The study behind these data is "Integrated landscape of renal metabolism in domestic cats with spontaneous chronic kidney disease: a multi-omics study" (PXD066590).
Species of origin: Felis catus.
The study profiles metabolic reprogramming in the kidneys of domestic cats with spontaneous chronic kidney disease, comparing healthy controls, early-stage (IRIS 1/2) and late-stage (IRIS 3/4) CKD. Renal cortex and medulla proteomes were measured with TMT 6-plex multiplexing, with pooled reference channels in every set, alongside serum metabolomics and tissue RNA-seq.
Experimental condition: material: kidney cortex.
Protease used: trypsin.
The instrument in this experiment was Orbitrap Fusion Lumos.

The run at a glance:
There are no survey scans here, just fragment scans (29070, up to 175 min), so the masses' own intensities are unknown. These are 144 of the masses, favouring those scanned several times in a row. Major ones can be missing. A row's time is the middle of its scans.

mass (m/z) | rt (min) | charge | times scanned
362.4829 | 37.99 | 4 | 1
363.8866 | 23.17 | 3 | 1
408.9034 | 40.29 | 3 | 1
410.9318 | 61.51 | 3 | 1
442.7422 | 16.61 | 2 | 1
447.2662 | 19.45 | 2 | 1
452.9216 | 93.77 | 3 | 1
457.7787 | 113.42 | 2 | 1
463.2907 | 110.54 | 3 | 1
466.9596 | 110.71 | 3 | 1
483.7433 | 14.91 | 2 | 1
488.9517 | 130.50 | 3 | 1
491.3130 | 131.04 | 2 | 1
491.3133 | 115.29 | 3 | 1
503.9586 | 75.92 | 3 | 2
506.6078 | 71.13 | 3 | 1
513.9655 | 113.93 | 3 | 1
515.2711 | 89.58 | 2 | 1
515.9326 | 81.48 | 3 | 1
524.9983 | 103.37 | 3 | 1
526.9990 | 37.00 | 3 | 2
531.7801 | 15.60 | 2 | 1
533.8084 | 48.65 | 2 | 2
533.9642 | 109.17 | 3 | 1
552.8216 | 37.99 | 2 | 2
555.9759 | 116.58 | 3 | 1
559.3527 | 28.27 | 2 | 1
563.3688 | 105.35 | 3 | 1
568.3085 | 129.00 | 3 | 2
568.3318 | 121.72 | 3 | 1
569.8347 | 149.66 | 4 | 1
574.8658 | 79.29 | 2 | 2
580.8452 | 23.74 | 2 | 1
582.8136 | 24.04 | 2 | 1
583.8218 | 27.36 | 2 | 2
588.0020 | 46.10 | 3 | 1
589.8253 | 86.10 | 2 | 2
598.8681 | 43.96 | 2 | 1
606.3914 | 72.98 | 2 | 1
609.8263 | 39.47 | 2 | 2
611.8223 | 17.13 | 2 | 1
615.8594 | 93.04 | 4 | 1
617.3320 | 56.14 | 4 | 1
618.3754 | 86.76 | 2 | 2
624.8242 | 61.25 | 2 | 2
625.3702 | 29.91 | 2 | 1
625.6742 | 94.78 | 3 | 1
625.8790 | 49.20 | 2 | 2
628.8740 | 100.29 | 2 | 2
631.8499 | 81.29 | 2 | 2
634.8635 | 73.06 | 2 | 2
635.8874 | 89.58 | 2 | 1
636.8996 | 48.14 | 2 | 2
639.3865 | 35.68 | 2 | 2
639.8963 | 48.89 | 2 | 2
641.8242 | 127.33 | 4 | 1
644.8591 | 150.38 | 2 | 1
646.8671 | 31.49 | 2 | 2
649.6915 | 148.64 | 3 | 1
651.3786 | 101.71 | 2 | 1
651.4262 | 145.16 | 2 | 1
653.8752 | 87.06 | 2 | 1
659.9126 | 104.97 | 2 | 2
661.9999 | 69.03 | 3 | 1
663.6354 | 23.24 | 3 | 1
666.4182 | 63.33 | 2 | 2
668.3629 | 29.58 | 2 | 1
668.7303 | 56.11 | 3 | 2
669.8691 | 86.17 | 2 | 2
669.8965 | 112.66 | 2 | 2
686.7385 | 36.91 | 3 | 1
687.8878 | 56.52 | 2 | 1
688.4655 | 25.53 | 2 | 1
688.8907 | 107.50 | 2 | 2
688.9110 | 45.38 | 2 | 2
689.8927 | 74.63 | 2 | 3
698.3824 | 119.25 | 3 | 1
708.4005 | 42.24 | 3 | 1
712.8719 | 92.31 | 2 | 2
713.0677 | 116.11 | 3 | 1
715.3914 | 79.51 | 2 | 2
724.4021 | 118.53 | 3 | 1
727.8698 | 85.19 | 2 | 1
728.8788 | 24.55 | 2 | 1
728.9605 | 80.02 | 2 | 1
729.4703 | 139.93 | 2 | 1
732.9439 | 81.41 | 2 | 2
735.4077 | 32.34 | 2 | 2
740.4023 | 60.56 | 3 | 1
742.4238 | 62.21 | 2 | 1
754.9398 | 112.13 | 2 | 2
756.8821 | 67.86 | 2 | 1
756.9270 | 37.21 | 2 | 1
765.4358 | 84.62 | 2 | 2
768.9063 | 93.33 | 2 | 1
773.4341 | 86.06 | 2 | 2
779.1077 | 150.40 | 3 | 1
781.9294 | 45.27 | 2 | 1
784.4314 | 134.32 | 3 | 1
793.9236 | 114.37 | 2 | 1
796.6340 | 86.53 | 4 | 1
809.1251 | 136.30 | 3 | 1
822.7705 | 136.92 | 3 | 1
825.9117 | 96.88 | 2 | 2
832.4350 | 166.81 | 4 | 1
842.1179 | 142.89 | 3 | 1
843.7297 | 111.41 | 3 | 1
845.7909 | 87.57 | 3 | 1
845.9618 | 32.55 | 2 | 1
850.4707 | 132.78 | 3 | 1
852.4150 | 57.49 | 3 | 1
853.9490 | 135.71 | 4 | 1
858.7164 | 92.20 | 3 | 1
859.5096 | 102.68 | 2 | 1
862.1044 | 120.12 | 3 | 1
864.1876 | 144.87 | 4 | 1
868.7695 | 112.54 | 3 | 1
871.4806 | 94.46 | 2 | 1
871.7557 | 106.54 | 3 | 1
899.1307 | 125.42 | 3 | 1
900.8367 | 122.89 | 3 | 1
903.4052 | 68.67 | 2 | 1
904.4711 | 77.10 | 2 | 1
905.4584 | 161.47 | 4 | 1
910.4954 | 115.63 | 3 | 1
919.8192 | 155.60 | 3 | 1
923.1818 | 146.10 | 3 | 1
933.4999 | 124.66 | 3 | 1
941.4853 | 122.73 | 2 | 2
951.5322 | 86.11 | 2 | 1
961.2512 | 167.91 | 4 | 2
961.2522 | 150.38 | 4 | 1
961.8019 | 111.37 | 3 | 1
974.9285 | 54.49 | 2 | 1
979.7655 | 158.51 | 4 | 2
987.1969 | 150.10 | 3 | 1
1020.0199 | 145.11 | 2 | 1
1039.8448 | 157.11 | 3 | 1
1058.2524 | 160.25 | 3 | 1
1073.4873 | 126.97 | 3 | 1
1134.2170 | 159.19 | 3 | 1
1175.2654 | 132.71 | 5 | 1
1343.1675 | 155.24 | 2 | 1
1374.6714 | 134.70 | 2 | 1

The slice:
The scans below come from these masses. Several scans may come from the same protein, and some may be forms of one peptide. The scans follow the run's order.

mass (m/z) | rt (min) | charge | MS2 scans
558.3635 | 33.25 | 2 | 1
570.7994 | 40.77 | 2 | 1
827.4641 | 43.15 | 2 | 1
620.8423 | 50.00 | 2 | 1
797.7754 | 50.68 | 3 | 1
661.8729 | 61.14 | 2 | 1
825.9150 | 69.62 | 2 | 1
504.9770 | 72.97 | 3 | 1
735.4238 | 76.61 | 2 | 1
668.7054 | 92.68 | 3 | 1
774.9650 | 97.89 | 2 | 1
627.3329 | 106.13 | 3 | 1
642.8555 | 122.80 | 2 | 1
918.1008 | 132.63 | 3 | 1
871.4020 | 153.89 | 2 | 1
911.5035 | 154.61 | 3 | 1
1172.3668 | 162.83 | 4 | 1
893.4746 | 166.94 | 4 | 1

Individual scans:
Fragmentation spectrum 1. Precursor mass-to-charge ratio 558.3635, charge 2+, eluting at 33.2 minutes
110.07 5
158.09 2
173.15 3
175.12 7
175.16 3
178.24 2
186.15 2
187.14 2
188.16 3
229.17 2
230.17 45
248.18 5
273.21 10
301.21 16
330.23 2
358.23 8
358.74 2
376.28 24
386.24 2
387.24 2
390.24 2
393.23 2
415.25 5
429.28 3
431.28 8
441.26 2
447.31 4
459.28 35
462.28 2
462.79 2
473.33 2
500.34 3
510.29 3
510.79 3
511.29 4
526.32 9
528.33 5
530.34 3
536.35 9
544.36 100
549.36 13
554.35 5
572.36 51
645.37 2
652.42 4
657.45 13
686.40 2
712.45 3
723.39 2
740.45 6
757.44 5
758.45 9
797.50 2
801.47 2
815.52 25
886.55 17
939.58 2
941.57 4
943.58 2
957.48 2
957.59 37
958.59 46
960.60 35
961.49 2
Assignments: [(376.28, "y1 +K[TMT6plex]"), (447.31, "y2 +A"), (544.36, "y3 +P"), (657.45, "y4 +L"), (815.52, "y6 +GT"), (301.21, "b1 +[TMT6plex]-A"), (358.23, "b2 +G"), (459.28, "b3 +T"), (572.36, "b4 +L"), (740.45, "b6 +PA"), (797.50, "y6-H2O"), (441.26, "b3-H2O"), (554.35, "b4-H2O"), (273.21, "a1"), (330.23, "a2"), (431.28, "a3"), (712.45, "a6"), (549.36, "precursor-H2O^2"), (230.17, "cleaved tag")]
Top hit: [TMT6plex]-AGTLPAK[TMT6plex]
Probability: 0.99
Alternative assignments: n/a
Protein: Enoyl reductase (ER) domain-containing protein (ZADH2, A0ABI7X6C7)

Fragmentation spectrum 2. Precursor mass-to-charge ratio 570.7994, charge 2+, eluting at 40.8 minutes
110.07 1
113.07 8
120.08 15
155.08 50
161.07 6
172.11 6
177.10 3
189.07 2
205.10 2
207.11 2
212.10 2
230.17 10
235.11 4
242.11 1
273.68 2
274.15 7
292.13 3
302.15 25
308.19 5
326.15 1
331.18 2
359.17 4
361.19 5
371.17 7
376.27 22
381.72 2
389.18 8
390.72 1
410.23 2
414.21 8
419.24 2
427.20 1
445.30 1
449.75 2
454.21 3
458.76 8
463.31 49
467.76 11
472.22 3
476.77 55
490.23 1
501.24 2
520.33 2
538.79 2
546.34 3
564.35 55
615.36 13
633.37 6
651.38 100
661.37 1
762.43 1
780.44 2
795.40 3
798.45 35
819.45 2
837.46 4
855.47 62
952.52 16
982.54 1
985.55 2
Assignments: [(376.27, "y1 +K[TMT6plex]"), (463.31, "y2 +S"), (564.35, "y3 +T"), (651.38, "y4 +S"), (798.45, "y5 +F"), (855.47, "y6 +G"), (952.52, "y7 +P"), (476.77, "y7^2"), (189.07, "b2 +GM"), (445.30, "y2-H2O"), (546.34, "y3-H2O"), (633.37, "y4-H2O"), (780.44, "y5-H2O"), (390.72, "y5-H2O^2"), (837.46, "y6-H2O"), (419.24, "y6-H2O^2"), (467.76, "y7-H2O^2"), (161.07, "a2"), (155.08, "internal PG"), (177.10, "internal GF-CO"), (205.10, "internal GF"), (207.11, "internal FS-CO"), (235.11, "internal FS"), (292.13, "internal GFS"), (302.15, "internal PGF"), (389.18, "internal PGFS"), (490.23, "internal PGFST"), (120.08, "imm(F)"), (230.17, "cleaved tag")]
Top hit: GMPGFSTSK[TMT6plex]
Probability: 0.99
Alternative assignments: n/a
Protein: Isovaleryl-CoA dehydrogenase, mitochondrial (IVD, A0ABI7Y7Z3)

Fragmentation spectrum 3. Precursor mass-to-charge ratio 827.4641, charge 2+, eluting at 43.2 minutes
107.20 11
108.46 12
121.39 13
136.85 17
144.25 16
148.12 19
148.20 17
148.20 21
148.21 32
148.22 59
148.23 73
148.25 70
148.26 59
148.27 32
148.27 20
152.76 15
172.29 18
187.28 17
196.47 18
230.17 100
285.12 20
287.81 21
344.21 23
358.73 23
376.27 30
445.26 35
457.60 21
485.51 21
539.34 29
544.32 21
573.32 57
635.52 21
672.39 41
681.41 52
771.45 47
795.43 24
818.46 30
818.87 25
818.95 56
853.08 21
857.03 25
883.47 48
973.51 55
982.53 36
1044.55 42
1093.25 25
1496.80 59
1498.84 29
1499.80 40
Assignments: [(376.27, "y1 +K[TMT6plex]"), (539.34, "y2 +Y"), (681.41, "y4 +AA"), (883.47, "y6 +SD"), (982.53, "y7 +V"), (344.21, "b1 +[TMT6plex]-N"), (445.26, "b2 +T"), (573.32, "b3 +Q"), (672.39, "b4 +V"), (771.45, "b5 +V"), (973.51, "b7 +SD"), (1044.55, "b8 +A"), (818.46, "precursor-H2O^2"), (818.95, "precursor-NH3^2"), (230.17, "cleaved tag")]
Top hit: [TMT6plex]-NTQVVSDAAYK[TMT6plex]
Probability: 0.99
Alternative assignments: n/a
Protein: SH3 domain-containing protein (NEBL, A0ABI7Y4Q7)

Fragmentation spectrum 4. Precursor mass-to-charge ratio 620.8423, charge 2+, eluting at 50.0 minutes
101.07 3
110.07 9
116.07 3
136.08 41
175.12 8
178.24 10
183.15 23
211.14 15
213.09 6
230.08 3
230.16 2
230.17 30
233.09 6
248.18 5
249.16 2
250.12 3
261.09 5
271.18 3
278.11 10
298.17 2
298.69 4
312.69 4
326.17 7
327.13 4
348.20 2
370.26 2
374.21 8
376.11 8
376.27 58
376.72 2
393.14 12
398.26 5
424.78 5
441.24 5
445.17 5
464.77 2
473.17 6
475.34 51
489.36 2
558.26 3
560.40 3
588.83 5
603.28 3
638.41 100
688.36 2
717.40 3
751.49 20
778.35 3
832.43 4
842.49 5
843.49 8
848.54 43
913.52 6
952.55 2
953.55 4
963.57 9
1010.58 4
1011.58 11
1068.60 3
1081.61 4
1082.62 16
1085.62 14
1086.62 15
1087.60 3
Assignments: [(376.27, "y1 +K[TMT6plex]"), (475.34, "y2 +V"), (638.41, "y3 +Y"), (751.49, "y4 +I"), (848.54, "y5 +P"), (424.78, "y5^2"), (963.57, "y6 +D"), (278.11, "b2 +YN"), (393.14, "b3 +D"), (603.28, "b5 +PI"), (261.09, "b2-NH3"), (376.11, "b3-NH3"), (473.17, "b4-NH3"), (250.12, "a2"), (183.15, "internal PI-CO"), (211.14, "internal PI"), (213.09, "internal DP"), (230.08, "internal ND"), (326.17, "internal DPI"), (327.13, "internal NDP"), (374.21, "internal PIY"), (136.08, "imm(Y)"), (230.17, "cleaved tag")]
Top hit: YNDPIYVK[TMT6plex]
Probability: 0.99
Alternative assignments: n/a
Protein: AP complex subunit beta (AP2B1, A0ABI7YT77)

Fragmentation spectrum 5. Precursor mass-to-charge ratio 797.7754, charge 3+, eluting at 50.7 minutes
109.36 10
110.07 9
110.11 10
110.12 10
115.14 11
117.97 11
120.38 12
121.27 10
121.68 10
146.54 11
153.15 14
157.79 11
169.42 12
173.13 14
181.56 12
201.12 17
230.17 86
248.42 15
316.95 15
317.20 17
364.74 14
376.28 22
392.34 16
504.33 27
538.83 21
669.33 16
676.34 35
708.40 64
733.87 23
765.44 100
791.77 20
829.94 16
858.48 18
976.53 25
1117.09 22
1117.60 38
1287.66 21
Assignments: nothing assigned
Top hit: no peptide assigned

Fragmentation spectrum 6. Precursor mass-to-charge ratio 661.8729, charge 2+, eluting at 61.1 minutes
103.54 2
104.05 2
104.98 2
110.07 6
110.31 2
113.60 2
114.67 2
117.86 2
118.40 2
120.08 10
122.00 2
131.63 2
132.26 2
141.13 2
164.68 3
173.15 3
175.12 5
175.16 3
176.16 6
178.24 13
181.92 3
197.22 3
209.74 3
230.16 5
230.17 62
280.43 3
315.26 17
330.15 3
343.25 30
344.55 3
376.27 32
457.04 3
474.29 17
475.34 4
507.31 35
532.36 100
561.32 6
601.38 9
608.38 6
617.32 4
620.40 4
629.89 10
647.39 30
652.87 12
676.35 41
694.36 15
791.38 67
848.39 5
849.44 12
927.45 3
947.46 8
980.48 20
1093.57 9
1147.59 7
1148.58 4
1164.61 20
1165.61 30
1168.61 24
Assignments: [(376.27, "y1 +K[TMT6plex]"), (475.34, "y2 +V"), (532.36, "y3 +G"), (647.39, "y4 +N[Deamidated]"), (849.44, "y6 +SD"), (980.48, "y7 +M"), (343.25, "b1 +[TMT6plex]-L"), (474.29, "b2 +M"), (561.32, "b3 +S"), (676.35, "b4 +D"), (791.38, "b5 +N[Deamidated]"), (848.39, "b6 +G"), (947.46, "b7 +V"), (315.26, "a1"), (652.87, "precursor-H2O^2"), (104.05, "imm(M)"), (230.17, "cleaved tag")]
Top hit: [TMT6plex]-LMSDN[Deamidated]GVK[TMT6plex]
Probability: 0.99
Alternative assignments: n/a
Protein: Succinate--CoA ligase [GDP-forming] subunit beta, mitochondrial (SUCLG2, A0ABI7W7C0)

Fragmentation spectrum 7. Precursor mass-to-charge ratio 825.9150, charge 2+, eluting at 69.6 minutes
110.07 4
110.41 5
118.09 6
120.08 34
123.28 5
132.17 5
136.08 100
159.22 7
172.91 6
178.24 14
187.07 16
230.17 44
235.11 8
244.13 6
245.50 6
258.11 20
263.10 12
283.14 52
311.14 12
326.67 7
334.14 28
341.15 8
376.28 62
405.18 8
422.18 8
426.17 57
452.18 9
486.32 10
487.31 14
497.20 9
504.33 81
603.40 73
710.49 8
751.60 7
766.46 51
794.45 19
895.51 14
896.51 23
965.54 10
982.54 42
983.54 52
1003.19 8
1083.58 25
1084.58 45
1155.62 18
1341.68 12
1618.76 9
Assignments: [(376.28, "y1 +K[TMT6plex]"), (504.33, "y2 +Q"), (603.40, "y3 +V"), (766.46, "y4 +Y"), (895.51, "y5 +E"), (982.54, "y6 +S"), (1083.58, "y7 +T"), (311.14, "b2 +YF"), (426.17, "b3 +D"), (497.20, "b4 +A"), (486.32, "y2-H2O"), (487.31, "y2-NH3"), (283.14, "a2"), (187.07, "internal DA"), (235.11, "internal FD-CO"), (244.13, "internal AAT"), (258.11, "internal DAA"), (263.10, "internal FD"), (334.14, "internal FDA"), (405.18, "internal FDAA"), (120.08, "imm(F)"), (136.08, "imm(Y)"), (230.17, "cleaved tag"), (983.54, "y6 13C")]
Top hit: YFDAATSEYVQK[TMT6plex]
Probability: 0.99
Alternative assignments: n/a
Protein: Fructose-1,6-bisphosphatase isozyme 2 (FBP2, A0ABI7WG32)

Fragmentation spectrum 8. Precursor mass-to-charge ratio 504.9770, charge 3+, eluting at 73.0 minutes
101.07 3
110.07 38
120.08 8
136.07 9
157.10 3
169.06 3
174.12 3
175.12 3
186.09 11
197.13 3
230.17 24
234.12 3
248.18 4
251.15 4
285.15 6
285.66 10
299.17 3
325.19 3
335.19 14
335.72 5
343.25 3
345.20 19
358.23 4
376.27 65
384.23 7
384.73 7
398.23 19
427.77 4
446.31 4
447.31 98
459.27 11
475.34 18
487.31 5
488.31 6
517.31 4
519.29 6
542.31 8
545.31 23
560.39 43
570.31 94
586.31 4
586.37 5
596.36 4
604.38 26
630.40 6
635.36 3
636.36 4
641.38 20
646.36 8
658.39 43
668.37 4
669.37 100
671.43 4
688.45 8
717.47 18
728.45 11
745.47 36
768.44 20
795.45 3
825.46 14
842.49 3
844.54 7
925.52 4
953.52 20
Assignments: [(376.27, "y1 +K[TMT6plex]"), (447.31, "y2 +A"), (560.39, "y3 +L"), (688.45, "y4 +Q"), (745.47, "y5 +G"), (844.54, "y6 +V"), (345.20, "b1 +[TMT6plex]-D"), (570.31, "b3 +PQ"), (669.37, "b4 +V"), (768.44, "b5 +V"), (825.46, "b6 +G"), (953.52, "b7 +Q"), (671.43, "y4-NH3"), (728.45, "y5-NH3"), (542.31, "a3"), (641.38, "a4"), (925.52, "a7"), (157.10, "internal VG"), (186.09, "internal GQ"), (285.15, "internal VGQ"), (299.17, "internal GQL"), (325.19, "internal PQV"), (101.07, "imm(Q)"), (230.17, "cleaved tag")]
Top hit: [TMT6plex]-DPQVVGQLAK[TMT6plex]
Probability: 0.99
Alternative assignments: n/a
Protein: Succinate--CoA ligase [GDP-forming] subunit beta, mitochondrial (SUCLG2, A0ABI7W7C0)
Looks chimeric with: [TMT6plex]-VSELHLEVK[TMT6plex] (3+, m/z 504.64): y2 475.34, b3 545.31, y3 604.38, b4 658.39, y4 717.47, b5 795.45

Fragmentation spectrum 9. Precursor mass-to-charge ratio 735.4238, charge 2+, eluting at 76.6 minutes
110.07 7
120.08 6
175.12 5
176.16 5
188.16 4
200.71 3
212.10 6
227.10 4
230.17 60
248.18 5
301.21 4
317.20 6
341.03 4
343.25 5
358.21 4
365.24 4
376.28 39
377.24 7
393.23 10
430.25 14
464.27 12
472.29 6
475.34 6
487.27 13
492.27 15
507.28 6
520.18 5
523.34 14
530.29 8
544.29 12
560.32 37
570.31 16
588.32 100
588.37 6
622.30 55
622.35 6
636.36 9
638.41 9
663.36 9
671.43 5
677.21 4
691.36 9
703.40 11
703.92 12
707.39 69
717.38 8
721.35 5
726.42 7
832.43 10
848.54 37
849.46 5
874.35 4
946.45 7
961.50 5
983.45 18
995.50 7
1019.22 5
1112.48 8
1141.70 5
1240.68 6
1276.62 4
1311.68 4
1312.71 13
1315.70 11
Against scan 4, the neutral mass is about 229.16 Da heavier. Shared peaks include that scan's y1, y2, y3 and y5. Moved by the same mass: scan 4's b2 to 507.28, b3 to 622.30, b5 to 832.43.
Assignments: [(376.28, "y1 +K[TMT6plex]"), (475.34, "y2 +V"), (638.41, "y3 +Y"), (848.54, "y5 +PI"), (393.23, "b1 +[TMT6plex]-Y"), (507.28, "b2 +N"), (622.30, "b3 +D"), (832.43, "b5 +PI"), (995.50, "b6 +Y"), (365.24, "a1"), (726.42, "precursor-H2O^2"), (230.17, "cleaved tag")]
Top hit: [TMT6plex]-YNDPIYVK[TMT6plex]
Probability: 0.99
Alternative assignments: n/a
Protein: AP complex subunit beta (AP2B1, A0ABI7YT77)

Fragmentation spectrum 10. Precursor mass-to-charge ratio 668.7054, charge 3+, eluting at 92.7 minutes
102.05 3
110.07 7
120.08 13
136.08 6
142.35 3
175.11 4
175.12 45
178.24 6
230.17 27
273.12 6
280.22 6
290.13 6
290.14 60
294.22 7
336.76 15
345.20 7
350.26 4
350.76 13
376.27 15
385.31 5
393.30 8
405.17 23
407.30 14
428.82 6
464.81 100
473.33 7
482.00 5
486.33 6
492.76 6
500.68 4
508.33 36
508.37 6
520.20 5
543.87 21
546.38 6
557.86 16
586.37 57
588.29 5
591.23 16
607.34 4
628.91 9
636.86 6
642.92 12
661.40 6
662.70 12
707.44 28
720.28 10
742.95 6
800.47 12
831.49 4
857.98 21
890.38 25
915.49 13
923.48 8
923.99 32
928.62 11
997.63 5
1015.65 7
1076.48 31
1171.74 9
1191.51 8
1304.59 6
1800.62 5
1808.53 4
Assignments: [(175.12, "y1 +R"), (290.14, "y2 +D"), (405.17, "y3 +D"), (520.20, "y4 +D"), (591.23, "y5 +A"), (720.28, "y6 +E"), (890.38, "y8 +GI"), (1076.48, "y10 +SV"), (1191.51, "y11 +D"), (1304.59, "y12 +L"), (294.22, "b1^2 +[TMT6plex]-K[TMT6plex]"), (350.76, "b2^2 +I"), (407.30, "b3^2 +L"), (928.62, "b4 +D"), (464.81, "b4^2"), (1015.65, "b5 +S"), (508.33, "b5^2"), (557.86, "b6^2 +V"), (1171.74, "b7 +G"), (586.37, "b7^2"), (642.92, "b8^2 +I"), (707.44, "b9^2 +E"), (742.95, "b10^2 +A"), (800.47, "b11^2 +D"), (857.98, "b12^2 +D"), (915.49, "b13^2 +D"), (273.12, "y2-NH3"), (662.70, "precursor-H2O^3"), (102.05, "imm(E)"), (230.17, "cleaved tag")]
Top hit: [TMT6plex]-K[TMT6plex]ILDSVGIEADDDR
Probability: 0.99
Alternative assignments: n/a
Protein: Large ribosomal subunit protein P2 (RPLP2, A0ABI7W5G5)

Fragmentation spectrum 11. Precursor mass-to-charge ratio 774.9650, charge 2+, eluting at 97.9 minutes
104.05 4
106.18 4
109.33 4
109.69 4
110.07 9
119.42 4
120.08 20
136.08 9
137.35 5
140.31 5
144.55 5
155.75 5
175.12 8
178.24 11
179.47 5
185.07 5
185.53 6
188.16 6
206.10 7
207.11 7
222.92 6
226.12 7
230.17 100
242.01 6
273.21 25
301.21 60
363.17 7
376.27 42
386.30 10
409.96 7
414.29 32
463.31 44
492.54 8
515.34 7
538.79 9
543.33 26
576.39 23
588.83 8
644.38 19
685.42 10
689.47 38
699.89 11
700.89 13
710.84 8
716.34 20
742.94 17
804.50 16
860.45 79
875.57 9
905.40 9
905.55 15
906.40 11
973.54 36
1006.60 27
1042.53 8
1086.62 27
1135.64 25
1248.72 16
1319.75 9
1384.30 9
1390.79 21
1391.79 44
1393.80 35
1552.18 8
Assignments: [(376.27, "y1 +K[TMT6plex]"), (463.31, "y2 +S"), (576.39, "y3 +I"), (689.47, "y4 +I"), (804.50, "y5 +D"), (905.55, "y6 +T"), (1006.60, "y7 +T"), (1135.64, "y8 +E"), (1248.72, "y9 +I"), (301.21, "b1 +[TMT6plex]-A"), (414.29, "b2 +I"), (543.33, "b3 +E"), (644.38, "b4 +T"), (860.45, "b6 +TD"), (973.54, "b7 +I"), (1086.62, "b8 +I"), (273.21, "a1"), (386.30, "a2"), (515.34, "a3"), (230.17, "cleaved tag")]
Top hit: [TMT6plex]-AIETTDIISK[TMT6plex]
Probability: 0.99
Alternative assignments: n/a
Protein: Serine/threonine-protein phosphatase PGAM5, mitochondrial (PGAM5, A0ABI8A2M5)

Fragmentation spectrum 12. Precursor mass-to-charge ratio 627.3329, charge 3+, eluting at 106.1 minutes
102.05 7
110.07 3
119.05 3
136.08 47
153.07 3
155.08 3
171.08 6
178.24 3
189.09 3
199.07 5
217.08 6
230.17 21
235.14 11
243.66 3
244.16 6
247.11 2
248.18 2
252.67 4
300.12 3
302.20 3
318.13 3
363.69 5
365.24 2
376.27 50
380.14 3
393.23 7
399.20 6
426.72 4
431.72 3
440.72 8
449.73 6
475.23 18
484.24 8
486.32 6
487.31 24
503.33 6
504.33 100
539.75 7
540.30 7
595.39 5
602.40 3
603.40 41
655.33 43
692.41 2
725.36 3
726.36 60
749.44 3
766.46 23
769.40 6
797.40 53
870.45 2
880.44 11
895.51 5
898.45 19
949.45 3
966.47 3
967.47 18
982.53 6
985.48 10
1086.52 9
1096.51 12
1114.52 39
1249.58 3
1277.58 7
Compared with scan 7, the neutral mass is about 229.16 Da heavier. Shared peaks include that scan's y1, y2, y3, y4, y5 and y6. Shifted by that mass: scan 7's b2 to 540.30, b3 to 655.33, b4 to 726.36.
Assignments: [(376.27, "y1 +K[TMT6plex]"), (504.33, "y2 +Q"), (252.67, "y2^2"), (603.40, "y3 +V"), (302.20, "y3^2"), (766.46, "y4 +Y"), (895.51, "y5 +E"), (982.53, "y6 +S"), (393.23, "b1 +[TMT6plex]-Y"), (540.30, "b2 +F"), (655.33, "b3 +D"), (726.36, "b4 +A"), (797.40, "b5 +A"), (898.45, "b6 +T"), (985.48, "b7 +S"), (1114.52, "b8 +E"), (1277.58, "b9 +Y"), (486.32, "y2-H2O"), (487.31, "y2-NH3"), (244.16, "y2-NH3^2"), (749.44, "y4-NH3"), (880.44, "b6-H2O"), (967.47, "b7-H2O"), (1096.51, "b8-H2O"), (365.24, "a1"), (769.40, "a5"), (870.45, "a6"), (1086.52, "a8"), (171.08, "internal TS-H2O"), (189.09, "internal TS"), (199.07, "internal SE-H2O"), (217.08, "internal SE"), (300.12, "internal TSE-H2O"), (318.13, "internal TSE"), (380.14, "internal SEY"), (102.05, "imm(E)"), (136.08, "imm(Y)"), (230.17, "cleaved tag")]
Top hit: [TMT6plex]-YFDAATSEYVQK[TMT6plex]
Probability: 0.99
Alternative assignments: n/a
Protein: Fructose-1,6-bisphosphatase isozyme 2 (FBP2, A0ABI7WG32)

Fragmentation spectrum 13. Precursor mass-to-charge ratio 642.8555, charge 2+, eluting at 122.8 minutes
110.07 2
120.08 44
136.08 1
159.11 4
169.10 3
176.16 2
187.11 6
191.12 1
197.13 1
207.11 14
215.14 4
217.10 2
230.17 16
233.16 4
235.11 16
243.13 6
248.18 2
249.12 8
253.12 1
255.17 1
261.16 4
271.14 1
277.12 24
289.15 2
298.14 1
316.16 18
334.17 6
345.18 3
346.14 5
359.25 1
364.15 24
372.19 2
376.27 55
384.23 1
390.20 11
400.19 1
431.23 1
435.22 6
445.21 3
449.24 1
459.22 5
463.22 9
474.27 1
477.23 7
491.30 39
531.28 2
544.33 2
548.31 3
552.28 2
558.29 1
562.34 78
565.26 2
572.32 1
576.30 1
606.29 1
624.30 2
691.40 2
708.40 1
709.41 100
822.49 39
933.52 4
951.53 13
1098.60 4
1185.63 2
Assignments: [(376.27, "y1 +K[TMT6plex]"), (491.30, "y2 +D"), (562.34, "y3 +A"), (709.41, "y4 +F"), (822.49, "y5 +L"), (951.53, "y6 +E"), (1098.60, "y7 +F"), (1185.63, "y8 +S"), (187.11, "b2 +VS"), (334.17, "b3 +F"), (463.22, "b4 +E"), (576.30, "b5 +L"), (359.25, "y1-NH3"), (474.27, "y2-NH3"), (544.33, "y3-H2O"), (691.40, "y4-H2O"), (933.52, "y6-H2O"), (169.10, "b2-H2O"), (316.16, "b3-H2O"), (445.21, "b4-H2O"), (558.29, "b5-H2O"), (159.11, "a2"), (435.22, "a4"), (548.31, "a5"), (207.11, "internal SF-CO"), (215.14, "internal EL-CO"), (217.10, "internal SF-H2O"), (233.16, "internal LF-CO"), (235.11, "internal SF"), (243.13, "internal EL"), (249.12, "internal FE-CO"), (261.16, "internal LF"), (277.12, "internal FE"), (346.14, "internal SFE-H2O"), (364.15, "internal SFE"), (372.19, "internal FEL-H2O"), (390.20, "internal FEL"), (477.23, "internal SFEL"), (120.08, "imm(F)"), (230.17, "cleaved tag")]
Top hit: VSFELFADK[TMT6plex]
Probability: 0.99
Alternative assignments: n/a
Protein: a variant or close relative of Peptidyl-prolyl cis-trans isomerase A (PPIA, Q8HXS3)

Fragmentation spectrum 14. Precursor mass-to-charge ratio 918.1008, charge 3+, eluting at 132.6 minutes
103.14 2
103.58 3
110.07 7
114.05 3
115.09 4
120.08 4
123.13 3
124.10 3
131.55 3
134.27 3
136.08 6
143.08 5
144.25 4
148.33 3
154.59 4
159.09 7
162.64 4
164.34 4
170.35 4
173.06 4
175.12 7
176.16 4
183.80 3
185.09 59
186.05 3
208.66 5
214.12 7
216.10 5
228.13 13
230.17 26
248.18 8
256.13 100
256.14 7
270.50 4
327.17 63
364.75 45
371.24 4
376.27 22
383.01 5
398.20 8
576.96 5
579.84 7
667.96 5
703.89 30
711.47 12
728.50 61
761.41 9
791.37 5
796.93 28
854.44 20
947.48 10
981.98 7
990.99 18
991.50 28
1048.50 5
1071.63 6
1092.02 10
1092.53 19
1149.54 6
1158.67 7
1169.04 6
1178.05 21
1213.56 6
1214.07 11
Assignments: [(376.27, "y1 +K[TMT6plex]"), (728.50, "y4 +PVR"), (364.75, "y4^2"), (1071.63, "y7 +VED"), (1158.67, "y8 +S"), (579.84, "y8^2"), (703.89, "y10^2 +TF"), (761.41, "y11^2 +D"), (796.93, "y12^2 +A"), (854.44, "y13^2 +D"), (947.48, "y14^2 +W"), (990.99, "y15^2 +S"), (1048.50, "y16^2 +D"), (1092.02, "y17^2 +S"), (1149.54, "y18^2 +D"), (1178.05, "y19^2 +G"), (1213.56, "y20^2 +A"), (114.05, "b1 +[Acetyl]-A"), (185.09, "b2 +A"), (256.13, "b3 +A"), (327.17, "b4 +A"), (398.20, "b5 +A"), (711.47, "y4-NH3"), (981.98, "y15-H2O^2"), (1169.04, "y19-H2O^2"), (228.13, "a3"), (115.09, "internal AA-CO"), (143.08, "internal AA"), (173.06, "internal GD"), (214.12, "internal AAA"), (120.08, "imm(F)"), (159.09, "imm(W)"), (230.17, "cleaved tag"), (991.50, "y15^2 13C"), (1092.53, "y17^2 13C"), (1214.07, "y20^2 13C")]
Top hit: [Acetyl]-AAAAAGDSDSWDADTFSVEDPVRK[TMT6plex]
Probability: 0.99
Alternative assignments: n/a
Protein: Eukaryotic translation initiation factor 3 subunit J (EIF3J, A0ABI8A955)

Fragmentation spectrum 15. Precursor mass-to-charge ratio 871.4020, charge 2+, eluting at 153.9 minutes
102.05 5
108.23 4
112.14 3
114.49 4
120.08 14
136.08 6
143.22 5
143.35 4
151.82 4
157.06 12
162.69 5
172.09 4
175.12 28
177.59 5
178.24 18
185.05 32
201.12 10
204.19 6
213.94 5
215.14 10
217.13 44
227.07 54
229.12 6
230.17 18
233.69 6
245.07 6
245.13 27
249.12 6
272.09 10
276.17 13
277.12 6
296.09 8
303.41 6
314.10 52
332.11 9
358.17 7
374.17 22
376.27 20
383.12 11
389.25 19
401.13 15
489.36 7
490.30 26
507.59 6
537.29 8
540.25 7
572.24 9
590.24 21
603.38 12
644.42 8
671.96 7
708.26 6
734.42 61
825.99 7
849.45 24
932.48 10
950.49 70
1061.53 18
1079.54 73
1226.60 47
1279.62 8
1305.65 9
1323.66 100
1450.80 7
Assignments: [(175.12, "y1 +R"), (276.17, "y2 +T"), (389.25, "y3 +L"), (490.30, "y4 +T"), (603.38, "y5 +L"), (734.42, "y6 +M"), (849.45, "y7 +D"), (950.49, "y8 +T"), (1079.54, "y9 +E"), (1226.60, "y10 +F"), (1323.66, "y11 +P"), (245.07, "b2 +[Acetyl]-SD"), (332.11, "b3 +S"), (932.48, "y8-H2O"), (1061.53, "y9-H2O"), (1305.65, "y11-H2O"), (227.07, "b2-H2O"), (314.10, "b3-H2O"), (401.13, "b4-H2O"), (102.05, "a1"), (215.14, "internal LT"), (217.13, "internal PF-CO"), (245.13, "internal PF"), (249.12, "internal FE-CO"), (277.12, "internal FE"), (374.17, "internal PFE"), (590.24, "internal PFETD"), (120.08, "imm(F)")]
Top hit: [Acetyl]-SDSSPFETDMLTLTR
Probability: 0.99
Alternative assignments: n/a
Protein: Fructose-1,6-bisphosphatase isozyme 2 (FBP2, A0ABI7WG32)

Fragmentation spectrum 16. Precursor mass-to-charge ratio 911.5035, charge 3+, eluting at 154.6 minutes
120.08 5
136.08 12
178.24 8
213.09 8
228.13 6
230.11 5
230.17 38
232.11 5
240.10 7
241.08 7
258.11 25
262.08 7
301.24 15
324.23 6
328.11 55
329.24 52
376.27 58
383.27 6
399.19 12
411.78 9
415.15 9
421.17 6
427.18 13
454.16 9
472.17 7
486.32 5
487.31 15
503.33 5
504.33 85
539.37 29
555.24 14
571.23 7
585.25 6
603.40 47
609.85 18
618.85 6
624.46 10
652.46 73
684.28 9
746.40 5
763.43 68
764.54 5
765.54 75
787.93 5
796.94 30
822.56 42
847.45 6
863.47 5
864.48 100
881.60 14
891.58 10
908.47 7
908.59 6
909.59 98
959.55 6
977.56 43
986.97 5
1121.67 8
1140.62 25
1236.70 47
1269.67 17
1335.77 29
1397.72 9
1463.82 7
Assignments: [(376.27, "y1 +K[TMT6plex]"), (504.33, "y2 +Q"), (603.40, "y3 +V"), (763.43, "y4 +C[Carbamidomethyl]"), (864.48, "y5 +T"), (977.56, "y6 +L"), (1140.62, "y7 +Y"), (1269.67, "y8 +E"), (1397.72, "y9 +Q"), (329.24, "b1 +[TMT6plex]-V"), (539.37, "b3 +PL"), (652.46, "b4 +I"), (765.54, "b5 +L"), (822.56, "b6 +G"), (909.59, "b7 +S"), (1121.67, "b9 +PD"), (1236.70, "b10 +D"), (1335.77, "b11 +V"), (1463.82, "b12 +Q"), (486.32, "y2-H2O"), (487.31, "y2-NH3"), (746.40, "y4-NH3"), (847.45, "y5-NH3"), (959.55, "y6-H2O"), (891.58, "b7-H2O"), (301.24, "a1"), (624.46, "a4"), (881.60, "a7"), (213.09, "internal PD"), (228.13, "internal VQ"), (230.11, "internal QE-CO"), (240.10, "internal QE-H2O"), (258.11, "internal QE"), (262.08, "internal TC[Carbamidomethyl]"), (324.23, "internal PLI"), (328.11, "internal PDD"), (415.15, "internal SPDD"), (421.17, "internal QEY"), (427.18, "internal PDDV"), (555.24, "internal PDDVQ"), (684.28, "internal PDDVQE"), (136.08, "imm(Y)"), (230.17, "cleaved tag")]
Top hit: [TMT6plex]-VPLILGSPDDVQEYLTC[Carbamidomethyl]VQK[TMT6plex]
Probability: 0.99
Alternative assignments: n/a
Protein: Fructose-1,6-bisphosphatase isozyme 2 (FBP2, A0ABI7WG32)

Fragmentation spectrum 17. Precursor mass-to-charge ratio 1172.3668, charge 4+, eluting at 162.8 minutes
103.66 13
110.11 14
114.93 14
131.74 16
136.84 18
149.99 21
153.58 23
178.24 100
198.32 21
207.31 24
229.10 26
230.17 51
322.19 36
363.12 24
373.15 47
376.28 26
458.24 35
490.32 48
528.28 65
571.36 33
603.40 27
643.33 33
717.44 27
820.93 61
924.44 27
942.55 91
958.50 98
Assignments: [(376.28, "y1 +K[TMT6plex]"), (490.32, "y2 +N"), (603.40, "y3 +I"), (717.44, "y4 +N"), (942.55, "y6 +PQ"), (571.36, "b3 +[TMT6plex]-DLI"), (958.50, "b7"), (230.17, "cleaved tag")]
Top hit: [TMT6plex]-DLIADSNPMVVANAVAALSEISESHPNSNLLDLNPQNINK[TMT6plex]
Probability: 0.60
Alternative assignments: n/a
Protein: AP complex subunit beta (AP2B1, A0ABI7YT77), if the peptide is right

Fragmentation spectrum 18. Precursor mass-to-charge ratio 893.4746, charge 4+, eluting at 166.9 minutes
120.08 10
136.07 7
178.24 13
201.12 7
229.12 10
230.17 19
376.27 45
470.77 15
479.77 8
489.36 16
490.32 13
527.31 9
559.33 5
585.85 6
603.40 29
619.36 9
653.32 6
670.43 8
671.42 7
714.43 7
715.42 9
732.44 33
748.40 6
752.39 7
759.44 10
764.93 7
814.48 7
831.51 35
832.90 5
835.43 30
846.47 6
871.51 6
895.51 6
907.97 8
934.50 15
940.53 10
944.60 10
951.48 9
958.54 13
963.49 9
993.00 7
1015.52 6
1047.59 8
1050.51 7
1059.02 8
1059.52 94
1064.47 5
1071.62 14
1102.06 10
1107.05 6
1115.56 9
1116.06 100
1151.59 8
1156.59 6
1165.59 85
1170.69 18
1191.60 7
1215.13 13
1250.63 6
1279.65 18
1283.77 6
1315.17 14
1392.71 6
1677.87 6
Assignments: [(376.27, "y1 +K[TMT6plex]"), (490.32, "y2 +N"), (619.36, "y3 +E"), (748.40, "y4 +E"), (835.43, "y5 +S"), (934.50, "y6 +V"), (1047.59, "y7 +L"), (1250.63, "y20^2"), (670.43, "b4"), (871.51, "b6 +SN"), (958.54, "b7 +S"), (1071.62, "b8 +L"), (1170.69, "b9 +V"), (1283.77, "b10 +I"), (940.53, "b7-H2O"), (136.07, "imm(Y)"), (230.17, "cleaved tag")]
Top hit: [TMT6plex]-LDVLSNSLVINMLQSSYGTC[Carbamidomethyl]VLVSEENK[TMT6plex]
Probability: 0.90
Alternative assignments: n/a
Protein: Fructose-1,6-bisphosphatase isozyme 2 (FBP2, A0ABI7WG32)

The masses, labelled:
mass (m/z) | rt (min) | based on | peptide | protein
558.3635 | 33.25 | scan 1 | [TMT6plex]-AGTLPAK[TMT6plex] | ZADH2
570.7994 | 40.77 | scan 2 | GMPGFSTSK[TMT6plex] | IVD
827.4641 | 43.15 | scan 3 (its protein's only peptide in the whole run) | [TMT6plex]-NTQVVSDAAYK[TMT6plex] | NEBL (rests on one peptide)
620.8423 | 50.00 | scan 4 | YNDPIYVK[TMT6plex] | AP2B1
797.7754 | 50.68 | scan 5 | unknown | -
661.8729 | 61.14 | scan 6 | [TMT6plex]-LMSDN[Deamidated]GVK[TMT6plex] | SUCLG2
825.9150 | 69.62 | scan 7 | YFDAATSEYVQK[TMT6plex] | FBP2
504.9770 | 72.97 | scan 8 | [TMT6plex]-DPQVVGQLAK[TMT6plex] | SUCLG2
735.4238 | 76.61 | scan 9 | [TMT6plex]-YNDPIYVK[TMT6plex] | AP2B1
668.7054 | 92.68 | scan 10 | [TMT6plex]-K[TMT6plex]ILDSVGIEADDDR | RPLP2
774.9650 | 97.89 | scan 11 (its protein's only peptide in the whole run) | [TMT6plex]-AIETTDIISK[TMT6plex] | PGAM5 (rests on one peptide)
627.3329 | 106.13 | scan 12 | [TMT6plex]-YFDAATSEYVQK[TMT6plex] | FBP2
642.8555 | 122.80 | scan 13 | VSFELFADK[TMT6plex] | a variant or close relative of PPIA
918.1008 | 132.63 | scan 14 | [Acetyl]-AAAAAGDSDSWDADTFSVEDPVRK[TMT6plex] | EIF3J
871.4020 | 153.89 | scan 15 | [Acetyl]-SDSSPFETDMLTLTR | FBP2
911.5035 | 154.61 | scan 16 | [TMT6plex]-VPLILGSPDDVQEYLTC[Carbamidomethyl]VQK[TMT6plex] | FBP2
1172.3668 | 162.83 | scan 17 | [TMT6plex]-DLIADSNPMVVANAVAALSEISESHPNSNLLDLNPQNINK[TMT6plex] (uncertain) | AP2B1, if the peptide is right
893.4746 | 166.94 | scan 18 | [TMT6plex]-LDVLSNSLVINMLQSSYGTC[Carbamidomethyl]VLVSEENK[TMT6plex] | FBP2

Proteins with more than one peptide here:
- Scans 6 and 8: 2 peptides of Succinate--CoA ligase [GDP-forming] subunit beta, mitochondrial (SUCLG2, A0ABI7W7C0). These scans cover residues 48-55 and 109-118 of its 454 residues.
- Scans 7, 12, 15, 16 and 18: 4 peptides of Fructose-1,6-bisphosphatase isozyme 2 (FBP2, A0ABI7WG32). These scans cover residues 2-16, 74-101, 219-230 and 315-334 of its 339 residues.